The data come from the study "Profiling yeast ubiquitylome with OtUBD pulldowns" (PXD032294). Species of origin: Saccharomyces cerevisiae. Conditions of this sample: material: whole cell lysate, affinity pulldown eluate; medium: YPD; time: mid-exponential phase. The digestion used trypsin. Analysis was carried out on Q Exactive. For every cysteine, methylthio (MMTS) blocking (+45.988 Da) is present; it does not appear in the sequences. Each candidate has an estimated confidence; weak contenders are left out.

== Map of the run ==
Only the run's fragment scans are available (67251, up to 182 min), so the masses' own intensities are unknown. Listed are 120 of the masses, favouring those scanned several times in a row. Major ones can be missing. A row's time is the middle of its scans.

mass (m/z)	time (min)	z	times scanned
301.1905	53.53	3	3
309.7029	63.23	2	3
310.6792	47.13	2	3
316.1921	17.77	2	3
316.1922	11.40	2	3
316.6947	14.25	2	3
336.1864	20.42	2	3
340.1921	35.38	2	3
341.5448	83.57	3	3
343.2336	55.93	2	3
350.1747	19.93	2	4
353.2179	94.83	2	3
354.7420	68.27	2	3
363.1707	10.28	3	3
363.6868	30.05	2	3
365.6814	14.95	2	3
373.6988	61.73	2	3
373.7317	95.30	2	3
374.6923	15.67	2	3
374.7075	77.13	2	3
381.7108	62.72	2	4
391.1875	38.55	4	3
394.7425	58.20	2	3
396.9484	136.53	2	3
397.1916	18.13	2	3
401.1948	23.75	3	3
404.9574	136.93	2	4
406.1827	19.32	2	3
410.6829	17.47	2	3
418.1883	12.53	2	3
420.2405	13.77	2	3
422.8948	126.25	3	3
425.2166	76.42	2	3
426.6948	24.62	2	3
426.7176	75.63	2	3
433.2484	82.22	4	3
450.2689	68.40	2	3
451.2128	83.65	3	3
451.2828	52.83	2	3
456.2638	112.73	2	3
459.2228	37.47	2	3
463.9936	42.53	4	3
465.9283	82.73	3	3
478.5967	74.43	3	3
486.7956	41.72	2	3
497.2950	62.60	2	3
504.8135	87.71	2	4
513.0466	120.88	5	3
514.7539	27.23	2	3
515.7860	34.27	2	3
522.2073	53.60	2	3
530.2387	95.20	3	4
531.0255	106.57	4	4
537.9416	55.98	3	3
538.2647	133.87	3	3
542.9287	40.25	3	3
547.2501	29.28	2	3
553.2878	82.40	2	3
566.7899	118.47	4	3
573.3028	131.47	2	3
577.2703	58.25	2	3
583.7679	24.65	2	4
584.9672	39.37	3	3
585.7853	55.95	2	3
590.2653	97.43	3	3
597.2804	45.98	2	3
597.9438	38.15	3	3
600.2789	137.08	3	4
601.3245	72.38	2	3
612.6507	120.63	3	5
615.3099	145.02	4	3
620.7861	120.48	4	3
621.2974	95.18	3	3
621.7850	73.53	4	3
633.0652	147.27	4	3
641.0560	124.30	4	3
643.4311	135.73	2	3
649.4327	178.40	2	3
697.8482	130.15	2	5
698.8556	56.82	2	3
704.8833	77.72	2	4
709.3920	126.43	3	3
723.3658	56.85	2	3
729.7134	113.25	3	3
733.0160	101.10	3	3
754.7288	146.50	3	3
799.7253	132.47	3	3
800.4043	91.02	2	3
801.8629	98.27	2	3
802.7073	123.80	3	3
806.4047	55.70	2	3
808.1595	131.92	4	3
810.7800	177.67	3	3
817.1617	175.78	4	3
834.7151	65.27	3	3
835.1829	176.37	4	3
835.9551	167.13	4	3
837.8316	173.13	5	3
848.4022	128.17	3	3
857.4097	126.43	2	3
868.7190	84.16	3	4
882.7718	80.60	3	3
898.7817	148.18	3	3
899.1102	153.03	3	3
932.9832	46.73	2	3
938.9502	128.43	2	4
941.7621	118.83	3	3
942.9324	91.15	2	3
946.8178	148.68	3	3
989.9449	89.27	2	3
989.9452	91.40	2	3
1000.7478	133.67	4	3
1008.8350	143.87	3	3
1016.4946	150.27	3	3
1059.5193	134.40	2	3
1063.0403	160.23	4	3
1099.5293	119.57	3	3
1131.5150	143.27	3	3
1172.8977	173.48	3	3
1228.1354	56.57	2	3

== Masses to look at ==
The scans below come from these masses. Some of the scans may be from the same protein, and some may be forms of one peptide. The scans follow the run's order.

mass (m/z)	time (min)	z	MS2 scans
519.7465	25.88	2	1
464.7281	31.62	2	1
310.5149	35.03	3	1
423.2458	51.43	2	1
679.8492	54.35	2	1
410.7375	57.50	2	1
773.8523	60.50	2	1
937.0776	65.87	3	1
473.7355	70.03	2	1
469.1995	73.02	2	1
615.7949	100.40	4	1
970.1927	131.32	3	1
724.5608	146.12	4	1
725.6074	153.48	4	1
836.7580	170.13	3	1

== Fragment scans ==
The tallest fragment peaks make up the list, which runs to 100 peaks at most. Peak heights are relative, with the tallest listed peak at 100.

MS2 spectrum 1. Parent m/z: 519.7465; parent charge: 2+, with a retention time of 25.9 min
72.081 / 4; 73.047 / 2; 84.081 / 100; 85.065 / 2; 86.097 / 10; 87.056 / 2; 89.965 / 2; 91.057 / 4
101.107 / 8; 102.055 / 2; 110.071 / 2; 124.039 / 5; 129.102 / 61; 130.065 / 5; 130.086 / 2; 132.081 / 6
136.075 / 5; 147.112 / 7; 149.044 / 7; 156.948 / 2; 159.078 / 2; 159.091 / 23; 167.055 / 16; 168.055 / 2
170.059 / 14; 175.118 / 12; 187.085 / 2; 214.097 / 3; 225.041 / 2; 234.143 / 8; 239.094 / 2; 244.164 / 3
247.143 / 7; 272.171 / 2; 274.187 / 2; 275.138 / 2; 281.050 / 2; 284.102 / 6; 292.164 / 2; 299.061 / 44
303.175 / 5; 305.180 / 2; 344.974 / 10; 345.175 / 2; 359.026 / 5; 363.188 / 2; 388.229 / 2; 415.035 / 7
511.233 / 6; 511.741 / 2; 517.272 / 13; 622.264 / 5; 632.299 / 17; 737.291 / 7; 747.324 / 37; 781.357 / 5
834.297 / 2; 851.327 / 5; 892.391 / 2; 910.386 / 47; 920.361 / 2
Top candidate: KYDDENVR (confidence 99%)
What each peak is: Imm-K-NH3 at 84.08 | y7 at 910.39 | y6 at 747.32 | y5 at 632.30 | y4 at 517.27 | y1 at 175.12 | a1 at 101.11 | parent-NH3++ at 511.23 | Imm-Y at 136.08 | Imm-V at 72.08 | y3 at 388.23 | b2 at 292.16 | b2-NH3 at 275.14 | y2 at 274.19 | Imm-E at 102.06 | Imm-N at 87.06

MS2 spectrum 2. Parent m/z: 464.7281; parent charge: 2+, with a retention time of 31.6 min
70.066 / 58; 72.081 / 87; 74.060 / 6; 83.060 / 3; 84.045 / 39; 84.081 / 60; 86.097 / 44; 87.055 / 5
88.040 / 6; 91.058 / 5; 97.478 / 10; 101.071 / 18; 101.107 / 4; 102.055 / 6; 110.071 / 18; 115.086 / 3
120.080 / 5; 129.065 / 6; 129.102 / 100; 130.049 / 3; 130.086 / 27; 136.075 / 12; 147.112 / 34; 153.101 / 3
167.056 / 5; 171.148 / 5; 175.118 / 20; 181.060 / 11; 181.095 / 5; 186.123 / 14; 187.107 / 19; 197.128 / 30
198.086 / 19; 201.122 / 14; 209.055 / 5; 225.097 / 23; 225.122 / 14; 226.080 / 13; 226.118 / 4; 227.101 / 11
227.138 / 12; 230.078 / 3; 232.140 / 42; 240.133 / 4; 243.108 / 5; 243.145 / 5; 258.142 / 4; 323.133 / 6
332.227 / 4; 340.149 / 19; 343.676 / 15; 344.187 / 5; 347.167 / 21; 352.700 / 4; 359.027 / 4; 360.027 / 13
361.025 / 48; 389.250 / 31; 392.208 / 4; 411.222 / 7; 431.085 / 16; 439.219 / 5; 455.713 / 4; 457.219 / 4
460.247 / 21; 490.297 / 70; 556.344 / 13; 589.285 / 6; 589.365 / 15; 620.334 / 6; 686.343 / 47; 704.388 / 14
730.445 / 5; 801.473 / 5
Top candidate: QNPELN(+0.98)GR (confidence 99%)
What each peak is: Imm-P at 70.07 | y6 at 686.34 | Imm-L/I at 86.10 | y2 at 232.14 | Imm-E-H2O at 84.05 | b2-H2O at 225.10 | y4 at 460.25 | y3 at 347.17 | y1 at 175.12 | a1 at 101.07 | y6++ at 343.68 | b2-NH3 at 226.08 | Imm-E at 102.06 | y5 at 589.29 | b3-NH3 at 323.13 | b2 at 243.11 | Imm-N at 87.06

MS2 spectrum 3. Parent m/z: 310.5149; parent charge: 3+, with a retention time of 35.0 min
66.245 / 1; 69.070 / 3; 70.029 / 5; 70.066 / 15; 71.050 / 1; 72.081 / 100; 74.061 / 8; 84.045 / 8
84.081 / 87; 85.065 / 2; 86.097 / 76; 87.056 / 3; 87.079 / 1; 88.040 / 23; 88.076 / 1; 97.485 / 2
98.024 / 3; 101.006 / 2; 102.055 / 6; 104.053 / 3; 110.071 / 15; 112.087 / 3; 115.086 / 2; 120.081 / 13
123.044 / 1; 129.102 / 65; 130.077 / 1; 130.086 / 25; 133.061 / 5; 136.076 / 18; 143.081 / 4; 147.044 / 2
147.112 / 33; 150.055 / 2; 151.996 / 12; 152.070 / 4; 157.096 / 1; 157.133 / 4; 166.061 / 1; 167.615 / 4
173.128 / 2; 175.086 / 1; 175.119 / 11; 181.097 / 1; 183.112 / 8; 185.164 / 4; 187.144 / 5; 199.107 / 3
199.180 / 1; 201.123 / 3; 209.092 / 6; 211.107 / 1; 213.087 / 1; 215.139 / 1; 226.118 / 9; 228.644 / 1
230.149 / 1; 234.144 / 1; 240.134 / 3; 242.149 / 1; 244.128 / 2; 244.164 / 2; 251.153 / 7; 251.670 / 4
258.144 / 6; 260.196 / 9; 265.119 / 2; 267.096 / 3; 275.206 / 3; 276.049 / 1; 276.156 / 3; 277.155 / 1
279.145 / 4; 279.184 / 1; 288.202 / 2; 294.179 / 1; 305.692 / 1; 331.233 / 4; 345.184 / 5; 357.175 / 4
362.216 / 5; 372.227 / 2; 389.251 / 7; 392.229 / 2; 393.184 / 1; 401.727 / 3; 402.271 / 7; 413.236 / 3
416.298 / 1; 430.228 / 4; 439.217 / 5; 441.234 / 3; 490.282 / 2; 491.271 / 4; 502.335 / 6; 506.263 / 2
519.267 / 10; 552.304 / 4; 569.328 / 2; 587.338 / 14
Top candidate: VDKPTLEK (confidence 95%)
What each peak is: Imm-V at 72.08 | Imm-K-NH3 at 84.08 | Imm-L/I at 86.10 | y1-H2O at 129.10 | y1 at 147.11 | y1-NH3 at 130.09 | Imm-D at 88.04 | Imm-P at 70.07 | y5 at 587.34 | Imm-E-H2O at 84.05 | y1++ at 74.06 | y2-H2O at 258.14 | Imm-E at 102.06 | y2 at 276.16 | internal-PTLE at 441.23 | y5-H2O at 569.33 | y4 at 490.28 | y5++ at 294.18

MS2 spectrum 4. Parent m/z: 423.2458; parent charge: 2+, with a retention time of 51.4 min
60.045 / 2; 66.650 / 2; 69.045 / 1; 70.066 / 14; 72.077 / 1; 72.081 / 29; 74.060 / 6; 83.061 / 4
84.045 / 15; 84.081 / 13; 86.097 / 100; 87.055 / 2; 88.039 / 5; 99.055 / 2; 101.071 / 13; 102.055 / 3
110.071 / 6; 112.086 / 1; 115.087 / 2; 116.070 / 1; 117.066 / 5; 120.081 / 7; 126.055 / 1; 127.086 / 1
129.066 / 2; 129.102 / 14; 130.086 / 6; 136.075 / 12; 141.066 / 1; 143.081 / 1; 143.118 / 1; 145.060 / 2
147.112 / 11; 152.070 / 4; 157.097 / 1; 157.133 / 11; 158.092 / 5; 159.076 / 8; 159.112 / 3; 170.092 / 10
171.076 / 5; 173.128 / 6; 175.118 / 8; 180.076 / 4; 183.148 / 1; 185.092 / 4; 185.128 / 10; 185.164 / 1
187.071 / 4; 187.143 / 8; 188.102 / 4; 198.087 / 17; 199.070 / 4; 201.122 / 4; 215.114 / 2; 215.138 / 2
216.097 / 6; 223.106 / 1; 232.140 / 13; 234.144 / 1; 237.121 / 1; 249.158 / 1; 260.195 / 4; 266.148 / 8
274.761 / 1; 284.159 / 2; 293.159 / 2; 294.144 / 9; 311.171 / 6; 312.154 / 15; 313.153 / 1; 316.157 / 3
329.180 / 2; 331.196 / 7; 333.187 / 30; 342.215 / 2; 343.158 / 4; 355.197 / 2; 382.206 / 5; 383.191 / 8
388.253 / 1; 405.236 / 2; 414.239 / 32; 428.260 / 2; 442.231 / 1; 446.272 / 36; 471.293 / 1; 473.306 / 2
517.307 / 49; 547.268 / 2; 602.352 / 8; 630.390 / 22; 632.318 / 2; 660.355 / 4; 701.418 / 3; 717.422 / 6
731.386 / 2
Top candidate: QSLALTGR (confidence 99%)
What each peak is: Imm-L/I at 86.10 | y5 at 517.31 | y4 at 446.27 | parent-H2O++ at 414.24 | y3 at 333.19 | y6 at 630.39 | b2-H2O at 198.09 | b3-NH3 at 312.15 | Imm-Q-NH3 at 84.05 | a1 at 101.07 | y2 at 232.14 | internal-LA-CO at 157.13 | internal-LA at 185.13 | internal-TG at 159.08 | internal-LT-CO at 187.14 | b4-NH3 at 383.19 | y1 at 175.12 | b3-H2O at 311.17 | internal-SL-CO at 173.13 | y7 at 717.42 | b2 at 216.10 | Imm-T at 74.06 | y1-NH3 at 158.09 | b4-H2O at 382.21 | internal-SL at 201.12 | b2-NH3 at 199.07 | a2 at 188.10 | y3-NH3 at 316.16 | Imm-S at 60.05 | internal-LT at 215.14 | y2-NH3 at 215.11 | y4-H2O at 428.26 | b3 at 329.18 | internal-TG-H2O at 141.07 | Imm-R-NH3 at 112.09

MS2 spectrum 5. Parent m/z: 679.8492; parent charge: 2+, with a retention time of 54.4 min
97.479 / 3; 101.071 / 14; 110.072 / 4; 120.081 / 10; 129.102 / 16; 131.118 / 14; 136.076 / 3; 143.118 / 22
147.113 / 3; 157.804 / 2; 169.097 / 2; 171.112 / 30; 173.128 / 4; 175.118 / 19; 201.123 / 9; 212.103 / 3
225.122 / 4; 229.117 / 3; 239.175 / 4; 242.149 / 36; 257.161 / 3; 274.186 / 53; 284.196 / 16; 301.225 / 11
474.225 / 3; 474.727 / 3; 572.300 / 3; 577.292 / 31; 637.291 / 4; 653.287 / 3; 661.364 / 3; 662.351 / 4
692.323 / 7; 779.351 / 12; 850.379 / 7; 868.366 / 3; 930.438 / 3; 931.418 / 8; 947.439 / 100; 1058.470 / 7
Top candidate: AVLQPASN(+0.98)STDVR (confidence 99%)
What each peak is: y9 at 947.44 | y2 at 274.19 | internal-LQ at 242.15 | y5 at 577.29 | b2 at 171.11 | a2 at 143.12 | y1 at 175.12 | b3 at 284.20 | Imm-Q at 101.07 | y7 at 779.35 | y10-NH3 at 1058.47 | y8 at 850.38 | y6 at 692.32 | y2-NH3 at 257.16 | y9++ 13C at 474.73 | y9++ at 474.23 | internal-PA at 169.10

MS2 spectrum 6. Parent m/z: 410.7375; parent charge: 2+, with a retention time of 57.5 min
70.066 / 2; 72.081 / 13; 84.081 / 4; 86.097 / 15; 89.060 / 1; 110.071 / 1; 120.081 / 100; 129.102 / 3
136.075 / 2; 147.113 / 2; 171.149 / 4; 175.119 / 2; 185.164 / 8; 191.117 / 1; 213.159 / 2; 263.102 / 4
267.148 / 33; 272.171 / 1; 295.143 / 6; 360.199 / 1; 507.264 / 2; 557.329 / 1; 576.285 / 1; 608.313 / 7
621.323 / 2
Top candidate: VITFANR (confidence 95%)
What each peak is: Imm-F at 120.08 | Imm-L/I at 86.10 | Imm-V at 72.08 | a2 at 185.16 | y5 at 608.31 | y1 at 175.12 | b2 at 213.16 | y4 at 507.26 | y3 at 360.20

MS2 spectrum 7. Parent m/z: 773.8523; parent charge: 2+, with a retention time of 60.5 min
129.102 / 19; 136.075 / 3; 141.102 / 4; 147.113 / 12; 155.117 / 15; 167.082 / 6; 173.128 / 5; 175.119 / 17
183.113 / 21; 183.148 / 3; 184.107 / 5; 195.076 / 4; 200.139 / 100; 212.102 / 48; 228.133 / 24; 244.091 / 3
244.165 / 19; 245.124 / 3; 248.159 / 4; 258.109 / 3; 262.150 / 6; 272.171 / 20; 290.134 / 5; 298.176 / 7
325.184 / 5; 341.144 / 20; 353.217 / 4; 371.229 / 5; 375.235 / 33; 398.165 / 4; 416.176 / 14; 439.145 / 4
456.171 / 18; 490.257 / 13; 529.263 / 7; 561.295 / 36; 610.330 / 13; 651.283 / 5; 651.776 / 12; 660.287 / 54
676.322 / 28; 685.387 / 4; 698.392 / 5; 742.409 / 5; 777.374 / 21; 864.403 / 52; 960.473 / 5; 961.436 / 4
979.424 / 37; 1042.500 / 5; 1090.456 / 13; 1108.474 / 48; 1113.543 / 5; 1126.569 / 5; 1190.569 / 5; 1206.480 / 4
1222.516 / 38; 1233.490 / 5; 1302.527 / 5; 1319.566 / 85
Top candidate: NLPNEDSTDADLSR (confidence 99%)
What each peak is: a2 at 200.14 | y12 at 1319.57 | y12++ at 660.29 | y8 at 864.40 | internal-PN at 212.10 | y10 at 1108.47 | y11 at 1222.52 | y9 at 979.42 | y5 at 561.30 | y3 at 375.24 | y6 at 676.32 | b2 at 228.13 | y7 at 777.37 | internal-PNE at 341.14 | internal-PNED at 456.17 | y1 at 175.12 | y4 at 490.26 | y10-H2O at 1090.46 | y12-NH3++ at 651.78 | y2 at 262.15 | b3 at 325.18 | y12-H2O++ at 651.28 | internal-PN-CO at 184.11 | y12-NH3 at 1302.53 | y9-H2O at 961.44 | y2-NH3 at 245.12 | internal-NE at 244.09

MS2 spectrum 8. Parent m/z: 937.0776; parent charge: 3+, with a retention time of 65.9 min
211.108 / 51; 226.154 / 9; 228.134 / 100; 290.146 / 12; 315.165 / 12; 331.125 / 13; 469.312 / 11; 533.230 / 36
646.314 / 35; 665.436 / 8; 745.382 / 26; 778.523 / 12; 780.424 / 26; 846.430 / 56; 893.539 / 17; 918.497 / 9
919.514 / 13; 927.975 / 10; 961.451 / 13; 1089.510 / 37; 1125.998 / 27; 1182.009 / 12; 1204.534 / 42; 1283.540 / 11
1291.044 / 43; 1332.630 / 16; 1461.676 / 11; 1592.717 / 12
Top candidate: VQSDQGTEDQQMEKDQDTVINEDR selected as M+1 (confidence 99%)
What each peak is: b2 at 228.13 | y7 at 846.43 | b2-NH3 at 211.11 | y22++ at 1291.04 | y10 at 1204.53 | y9 at 1089.51 | y4 at 533.23 | y5 at 646.31 | y19++ at 1126.00 | y6 at 745.38 | y11 at 1332.63 | internal-QSD at 331.13 | y8 at 961.45 | y13 at 1592.72 | b3 at 315.17 | y2 at 290.15 | y12 at 1461.68

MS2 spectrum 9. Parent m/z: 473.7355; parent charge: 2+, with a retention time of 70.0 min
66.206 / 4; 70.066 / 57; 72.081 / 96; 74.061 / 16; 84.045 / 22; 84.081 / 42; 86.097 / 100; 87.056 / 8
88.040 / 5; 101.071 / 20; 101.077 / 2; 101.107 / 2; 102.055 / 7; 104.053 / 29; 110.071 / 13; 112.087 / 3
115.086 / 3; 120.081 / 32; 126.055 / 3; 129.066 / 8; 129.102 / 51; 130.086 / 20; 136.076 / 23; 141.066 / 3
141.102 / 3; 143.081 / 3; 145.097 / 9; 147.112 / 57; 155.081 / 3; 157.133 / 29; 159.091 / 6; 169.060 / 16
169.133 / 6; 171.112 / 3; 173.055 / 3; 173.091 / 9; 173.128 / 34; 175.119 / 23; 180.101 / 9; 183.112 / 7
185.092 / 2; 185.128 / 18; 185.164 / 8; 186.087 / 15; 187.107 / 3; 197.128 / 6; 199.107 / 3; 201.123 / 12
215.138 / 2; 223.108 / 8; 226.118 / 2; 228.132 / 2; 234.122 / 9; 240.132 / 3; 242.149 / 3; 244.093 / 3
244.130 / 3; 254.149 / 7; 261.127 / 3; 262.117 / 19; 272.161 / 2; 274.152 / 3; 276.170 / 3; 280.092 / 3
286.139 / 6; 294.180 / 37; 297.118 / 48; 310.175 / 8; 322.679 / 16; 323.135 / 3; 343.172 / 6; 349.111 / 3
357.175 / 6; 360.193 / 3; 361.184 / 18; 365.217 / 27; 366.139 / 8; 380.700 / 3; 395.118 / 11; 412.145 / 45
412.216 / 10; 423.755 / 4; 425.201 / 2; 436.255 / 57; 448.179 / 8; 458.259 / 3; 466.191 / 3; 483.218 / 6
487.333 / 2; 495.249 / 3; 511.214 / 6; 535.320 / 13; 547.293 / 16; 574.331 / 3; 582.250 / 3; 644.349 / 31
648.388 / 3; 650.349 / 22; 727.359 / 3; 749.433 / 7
Top candidate: (-17.03)-QGQDVAAFK (confidence 99%)
What each peak is: Imm-V at 72.08 | y4 at 436.26 | y1 at 147.11 | y1-H2O at 129.10 | b3 at 297.12 | b4 at 412.15 | Imm-K-NH3 at 84.08 | y2 at 294.18 | Imm-F at 120.08 | y3 at 365.22 | a1 at 84.05 | y6 at 650.35 | y1-NH3 at 130.09 | Imm-Q at 101.07 | b2 at 169.06 | y5 at 535.32 | b4-NH3 at 395.12 | a5 at 483.22 | internal-DVA at 286.14 | internal-DVAA at 357.18 | b5 at 511.21 | Imm-D at 88.04 | b6 at 582.25 | y7-H2O++ at 380.70 | internal-VAA at 242.15 | a2 at 141.07 | b3-NH3 at 280.09 | y2-H2O at 276.17 | Imm-K at 101.11

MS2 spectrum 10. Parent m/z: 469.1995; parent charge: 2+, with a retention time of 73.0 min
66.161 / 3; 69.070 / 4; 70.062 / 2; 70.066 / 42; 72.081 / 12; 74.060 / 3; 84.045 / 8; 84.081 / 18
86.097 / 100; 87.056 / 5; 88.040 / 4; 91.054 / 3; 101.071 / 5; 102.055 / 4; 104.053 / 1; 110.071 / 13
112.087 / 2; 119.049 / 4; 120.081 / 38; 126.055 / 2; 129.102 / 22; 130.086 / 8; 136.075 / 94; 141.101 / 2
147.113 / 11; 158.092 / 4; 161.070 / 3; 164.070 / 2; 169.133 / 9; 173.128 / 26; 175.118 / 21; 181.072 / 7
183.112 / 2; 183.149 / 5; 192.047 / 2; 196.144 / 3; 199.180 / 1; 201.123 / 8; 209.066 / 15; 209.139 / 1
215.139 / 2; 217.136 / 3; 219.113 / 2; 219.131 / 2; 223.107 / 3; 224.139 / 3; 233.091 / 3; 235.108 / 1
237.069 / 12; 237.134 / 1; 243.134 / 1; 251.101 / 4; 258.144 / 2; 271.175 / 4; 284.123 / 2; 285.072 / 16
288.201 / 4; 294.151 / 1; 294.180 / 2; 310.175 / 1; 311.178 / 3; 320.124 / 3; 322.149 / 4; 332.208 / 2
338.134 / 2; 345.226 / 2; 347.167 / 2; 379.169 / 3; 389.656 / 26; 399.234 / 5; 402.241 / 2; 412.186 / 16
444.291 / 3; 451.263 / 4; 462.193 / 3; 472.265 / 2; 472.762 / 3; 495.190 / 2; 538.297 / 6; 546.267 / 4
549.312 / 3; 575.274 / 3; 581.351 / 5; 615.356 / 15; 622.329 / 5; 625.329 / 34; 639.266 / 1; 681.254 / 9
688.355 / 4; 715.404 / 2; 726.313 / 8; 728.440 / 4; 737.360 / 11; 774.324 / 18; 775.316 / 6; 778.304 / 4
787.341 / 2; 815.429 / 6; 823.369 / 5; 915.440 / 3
Top candidate: YCSSYLR (confidence 99%)
What each peak is: Imm-L/I at 86.10 | Imm-Y at 136.08 | y5 at 625.33 | y1 at 175.12 | y6 at 774.32 | a2 at 285.07 | y4 at 538.30 | y2 at 288.20 | y2-NH3 at 271.18 | y3 at 451.26 | y1-NH3 at 158.09 | internal-SSY-H2O at 320.12 | internal-SSY at 338.13 | Imm-R-NH3 at 112.09

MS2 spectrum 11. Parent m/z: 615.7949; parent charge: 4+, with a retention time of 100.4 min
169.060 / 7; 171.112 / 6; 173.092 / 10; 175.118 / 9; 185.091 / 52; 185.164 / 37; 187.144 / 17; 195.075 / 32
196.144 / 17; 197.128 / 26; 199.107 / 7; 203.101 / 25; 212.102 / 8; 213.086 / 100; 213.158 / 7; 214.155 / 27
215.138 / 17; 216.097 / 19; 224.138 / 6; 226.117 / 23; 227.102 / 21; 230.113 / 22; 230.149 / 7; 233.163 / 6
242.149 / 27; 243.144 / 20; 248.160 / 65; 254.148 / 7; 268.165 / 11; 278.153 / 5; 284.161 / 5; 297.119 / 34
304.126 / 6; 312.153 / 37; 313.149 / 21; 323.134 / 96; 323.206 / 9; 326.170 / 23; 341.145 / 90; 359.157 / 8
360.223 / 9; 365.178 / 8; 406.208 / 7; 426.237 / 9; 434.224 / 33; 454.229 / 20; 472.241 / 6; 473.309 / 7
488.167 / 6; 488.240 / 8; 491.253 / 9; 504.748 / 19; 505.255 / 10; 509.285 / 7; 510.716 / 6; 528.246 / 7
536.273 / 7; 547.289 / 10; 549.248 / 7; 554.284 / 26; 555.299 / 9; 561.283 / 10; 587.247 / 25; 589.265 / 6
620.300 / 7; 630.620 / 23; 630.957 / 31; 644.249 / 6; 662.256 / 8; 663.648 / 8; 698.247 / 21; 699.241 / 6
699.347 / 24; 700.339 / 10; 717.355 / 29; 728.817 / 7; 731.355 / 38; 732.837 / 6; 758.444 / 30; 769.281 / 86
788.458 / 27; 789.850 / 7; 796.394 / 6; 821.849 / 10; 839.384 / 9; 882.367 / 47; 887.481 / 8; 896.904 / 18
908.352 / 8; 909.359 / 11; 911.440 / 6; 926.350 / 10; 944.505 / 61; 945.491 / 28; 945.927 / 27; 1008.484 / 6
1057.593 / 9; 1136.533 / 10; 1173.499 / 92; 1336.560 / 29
Top candidate: ETQIVPDVNKYPGHIACDGETK (confidence 99%)
What each peak is: b2-H2O at 213.09 | y11 at 1173.50 | b3-H2O at 341.15 | y7 at 769.28 | y2 at 248.16 | y8 at 882.37 | internal-VPD at 312.15 | y4 at 434.22 | y17+++ 13C at 630.96 | internal-PDVNKY at 717.36 | y12 at 1336.56 | b5-NH3 at 554.28 | a2 at 203.10 | y11++ at 587.25 | y17+++ at 630.62 | y6 at 698.25 | b4-H2O at 454.23 | y16++ at 896.90 | y15++ at 839.38 | b3 at 359.16 | y18+++ at 663.65 | y14++ at 789.85 | internal-NKY at 406.21 | y2-H2O at 230.15 | y5 at 549.25 | y13++ at 732.84 | b4 at 472.24

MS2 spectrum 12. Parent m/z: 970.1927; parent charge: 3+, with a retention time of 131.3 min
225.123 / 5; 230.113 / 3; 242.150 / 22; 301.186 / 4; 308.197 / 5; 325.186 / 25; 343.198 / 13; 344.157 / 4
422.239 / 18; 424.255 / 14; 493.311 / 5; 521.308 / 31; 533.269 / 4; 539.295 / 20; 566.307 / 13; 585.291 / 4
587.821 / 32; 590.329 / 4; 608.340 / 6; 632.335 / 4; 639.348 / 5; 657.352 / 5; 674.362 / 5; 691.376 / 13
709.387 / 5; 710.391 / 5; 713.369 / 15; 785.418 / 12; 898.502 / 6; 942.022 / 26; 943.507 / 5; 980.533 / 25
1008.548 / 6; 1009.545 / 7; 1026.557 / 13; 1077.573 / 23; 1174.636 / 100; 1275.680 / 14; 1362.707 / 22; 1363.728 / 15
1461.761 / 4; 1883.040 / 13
Top candidate: LQTVSQQIQPPLNVSTPPPGIFGPQHK (confidence 99%)
What each peak is: y11 at 1174.64 | y11++ at 587.82 | internal-PPLNV at 521.31 | y18++ at 942.02 | y9 at 980.53 | b3-H2O at 325.19 | y10 at 1077.57 | y13 at 1362.71 | b2 at 242.15 | y10++ at 539.30 | internal-PPLN at 422.24 | y6 at 713.37 | y12 at 1275.68 | b4-H2O at 424.26 | b9 at 1026.56 | b3 at 343.20 | y5 at 566.31 | y18 at 1883.04 | b7 at 785.42 | b9-NH3 at 1009.55 | internal-PPLNVS at 608.34 | b9-H2O at 1008.55 | b8 at 898.50 | b2-NH3 at 225.12 | b6 at 657.35 | b6-H2O at 639.35 | internal-PPL at 308.20 | y14 at 1461.76 | internal-SQQ at 344.16 | internal-QT at 230.11

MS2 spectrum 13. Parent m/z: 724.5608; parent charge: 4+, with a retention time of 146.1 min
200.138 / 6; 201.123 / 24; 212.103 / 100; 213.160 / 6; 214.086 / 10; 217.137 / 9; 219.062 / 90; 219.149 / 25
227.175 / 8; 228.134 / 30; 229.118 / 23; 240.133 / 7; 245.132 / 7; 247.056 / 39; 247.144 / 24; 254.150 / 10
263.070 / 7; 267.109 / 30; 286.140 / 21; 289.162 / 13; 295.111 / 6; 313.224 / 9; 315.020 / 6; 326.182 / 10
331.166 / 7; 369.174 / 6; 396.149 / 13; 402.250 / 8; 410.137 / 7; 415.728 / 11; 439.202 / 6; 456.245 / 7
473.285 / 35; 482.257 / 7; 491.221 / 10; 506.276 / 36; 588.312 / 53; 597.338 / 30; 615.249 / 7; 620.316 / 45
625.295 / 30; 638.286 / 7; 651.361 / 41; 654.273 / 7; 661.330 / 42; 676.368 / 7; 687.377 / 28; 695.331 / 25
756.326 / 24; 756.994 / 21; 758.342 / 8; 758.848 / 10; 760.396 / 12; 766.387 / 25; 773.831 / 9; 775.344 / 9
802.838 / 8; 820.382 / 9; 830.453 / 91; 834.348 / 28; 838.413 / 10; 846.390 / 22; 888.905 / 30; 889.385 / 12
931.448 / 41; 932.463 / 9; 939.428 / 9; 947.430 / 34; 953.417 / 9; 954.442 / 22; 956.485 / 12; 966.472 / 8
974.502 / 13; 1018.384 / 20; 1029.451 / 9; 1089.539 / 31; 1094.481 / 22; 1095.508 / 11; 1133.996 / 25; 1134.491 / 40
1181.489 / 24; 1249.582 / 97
Top candidate: GLPCPNPNCMFLHEPGEEADSFNKR selected as M+1 (confidence 85%); alternatively anything else (confidence 15%)
What each peak is: y11 at 1249.58 | y5 at 651.36 | y19++ 13C at 1134.49 | y11++ at 625.30 | y19++ at 1134.00 | y6 at 766.39 | y19+++ at 756.33 | y9 at 1095.51 | y13++ 13C at 758.85 | y5++ at 326.18 | y7-NH3 at 820.38 | y13++ at 758.34 | y8 at 966.47

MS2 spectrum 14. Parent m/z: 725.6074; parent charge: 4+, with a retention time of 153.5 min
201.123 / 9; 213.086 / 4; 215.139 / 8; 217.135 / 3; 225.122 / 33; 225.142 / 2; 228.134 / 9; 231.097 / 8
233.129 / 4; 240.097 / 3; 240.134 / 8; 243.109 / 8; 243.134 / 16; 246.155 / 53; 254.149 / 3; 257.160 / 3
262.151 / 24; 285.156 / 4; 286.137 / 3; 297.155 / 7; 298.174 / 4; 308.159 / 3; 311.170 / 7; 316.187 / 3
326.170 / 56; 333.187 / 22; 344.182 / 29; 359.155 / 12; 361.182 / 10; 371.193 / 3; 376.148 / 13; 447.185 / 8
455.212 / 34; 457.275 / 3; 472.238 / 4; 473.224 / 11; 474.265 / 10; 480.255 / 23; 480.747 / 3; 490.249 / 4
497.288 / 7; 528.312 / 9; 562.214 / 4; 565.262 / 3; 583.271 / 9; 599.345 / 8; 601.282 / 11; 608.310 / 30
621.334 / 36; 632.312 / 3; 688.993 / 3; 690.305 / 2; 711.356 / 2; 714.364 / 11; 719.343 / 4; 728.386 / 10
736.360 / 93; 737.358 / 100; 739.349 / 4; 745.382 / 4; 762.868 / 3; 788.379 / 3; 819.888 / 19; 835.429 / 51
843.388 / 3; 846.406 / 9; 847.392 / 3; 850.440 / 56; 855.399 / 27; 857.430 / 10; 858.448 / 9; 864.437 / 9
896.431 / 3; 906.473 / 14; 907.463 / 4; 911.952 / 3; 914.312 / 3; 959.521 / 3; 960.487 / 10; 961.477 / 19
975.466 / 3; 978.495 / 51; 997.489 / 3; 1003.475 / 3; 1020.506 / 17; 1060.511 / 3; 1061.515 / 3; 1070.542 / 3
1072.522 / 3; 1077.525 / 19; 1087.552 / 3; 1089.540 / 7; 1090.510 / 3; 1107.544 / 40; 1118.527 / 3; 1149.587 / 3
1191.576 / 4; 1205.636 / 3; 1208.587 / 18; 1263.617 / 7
Top candidate: KQSLAAEEYKDPYDALGNAVDFLDAR (confidence 99%)
What each peak is: y6 at 736.36 | y2 at 246.16 | y7 at 835.43 | y5 at 621.33 | b15++ at 855.40 | b14++ at 819.89 | y10 at 1077.53 | b9 at 1020.51 | y8 at 906.47 | internal-DPY at 376.15 | y4 at 474.27 | y3 at 361.18 | b8 at 857.43 | b7 at 728.39 | b5 at 528.31 | b15-H2O++ at 846.41 | b6 at 599.35 | b2-NH3 at 240.13 | internal-PYDA at 447.19 | internal-GNA at 243.11 | b11 at 1263.62 | y5++ at 311.17 | internal-LGN at 285.16 | y6-NH3 at 719.34 | b11++ at 632.31 | b2 at 257.16 | b18++ at 997.49 | internal-AVD at 286.14 | y10-NH3 13C at 1061.52 | b4 at 457.28 | b19+++ at 688.99 | b16++ at 911.95 | y10-NH3 at 1060.51 | b9-NH3 at 1003.48 | b7-NH3 at 711.36

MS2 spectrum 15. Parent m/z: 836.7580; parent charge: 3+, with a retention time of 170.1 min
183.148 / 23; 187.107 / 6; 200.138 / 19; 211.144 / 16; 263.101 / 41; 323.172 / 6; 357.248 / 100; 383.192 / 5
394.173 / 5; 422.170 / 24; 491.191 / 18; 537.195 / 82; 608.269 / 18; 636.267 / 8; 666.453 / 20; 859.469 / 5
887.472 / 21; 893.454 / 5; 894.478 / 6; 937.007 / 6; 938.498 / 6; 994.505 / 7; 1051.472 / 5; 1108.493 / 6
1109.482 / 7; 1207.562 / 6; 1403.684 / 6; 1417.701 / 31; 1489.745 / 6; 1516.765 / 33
Top candidate: (-17.03)-QYFDVVGPSVFSCLRDPVIPIK (confidence 90%)
What each peak is: y3 at 357.25 | b4 at 537.20 | internal-FD at 263.10 | b3 at 422.17 | internal-IP-CO at 183.15 | y16++ at 887.47 | y6 at 666.45 | a5 at 608.27 | internal-IP at 211.14 | b5 at 636.27 | internal-SV at 187.11 | y17++ at 937.01 | a3 at 394.17

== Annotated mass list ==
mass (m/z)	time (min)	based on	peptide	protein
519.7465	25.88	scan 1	KYDDENVR	MOT2
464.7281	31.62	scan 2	QNPELN(+0.98)GR	MOT2
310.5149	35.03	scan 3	VDKPTLEK	GCN1
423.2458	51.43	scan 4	QSLALTGR	GCN1
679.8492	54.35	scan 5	AVLQPASN(+0.98)STDVR	GCN1
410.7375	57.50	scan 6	VITFANR	IMP4
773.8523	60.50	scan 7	NLPNEDSTDADLSR	RAD18
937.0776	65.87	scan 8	VQSDQGTEDQQMEKDQDTVINEDR selected as M+1	RAD18
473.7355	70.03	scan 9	(-17.03)-QGQDVAAFK	GCN1
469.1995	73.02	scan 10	YCSSYLR	MOT2
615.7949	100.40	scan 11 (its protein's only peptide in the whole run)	ETQIVPDVNKYPGHIACDGETK	YKL069W (rests on one peptide)
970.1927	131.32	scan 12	LQTVSQQIQPPLNVSTPPPGIFGPQHK	MOT2
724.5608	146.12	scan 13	GLPCPNPNCMFLHEPGEEADSFNKR selected as M+1	MOT2
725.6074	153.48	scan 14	KQSLAAEEYKDPYDALGNAVDFLDAR	MOT2
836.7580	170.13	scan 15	(-17.03)-QYFDVVGPSVFSCLRDPVIPIK	GCN1

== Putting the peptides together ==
- Scans 1, 2, 10, 12, 13 and 14: 6 peptides of General negative regulator of transcription subunit 4 (MOT2, P34909). These scans cover residues 66-73, 80-87, 234-265, 408-433 and 528-554 of its 587 residues.
- Scans 3, 4, 5, 9 and 15: 5 peptides of eIF-2-alpha kinase activator GCN1 (GCN1, P33892). These scans cover residues 2173-2180, 2187-2203, 2518-2530 and 2551-2572 of its 2672 residues.
- Scans 7 and 8: 2 peptides of Postreplication repair E3 ubiquitin-protein ligase RAD18 (RAD18, P10862). These scans cover residues 429-452 and 458-471 of its 487 residues.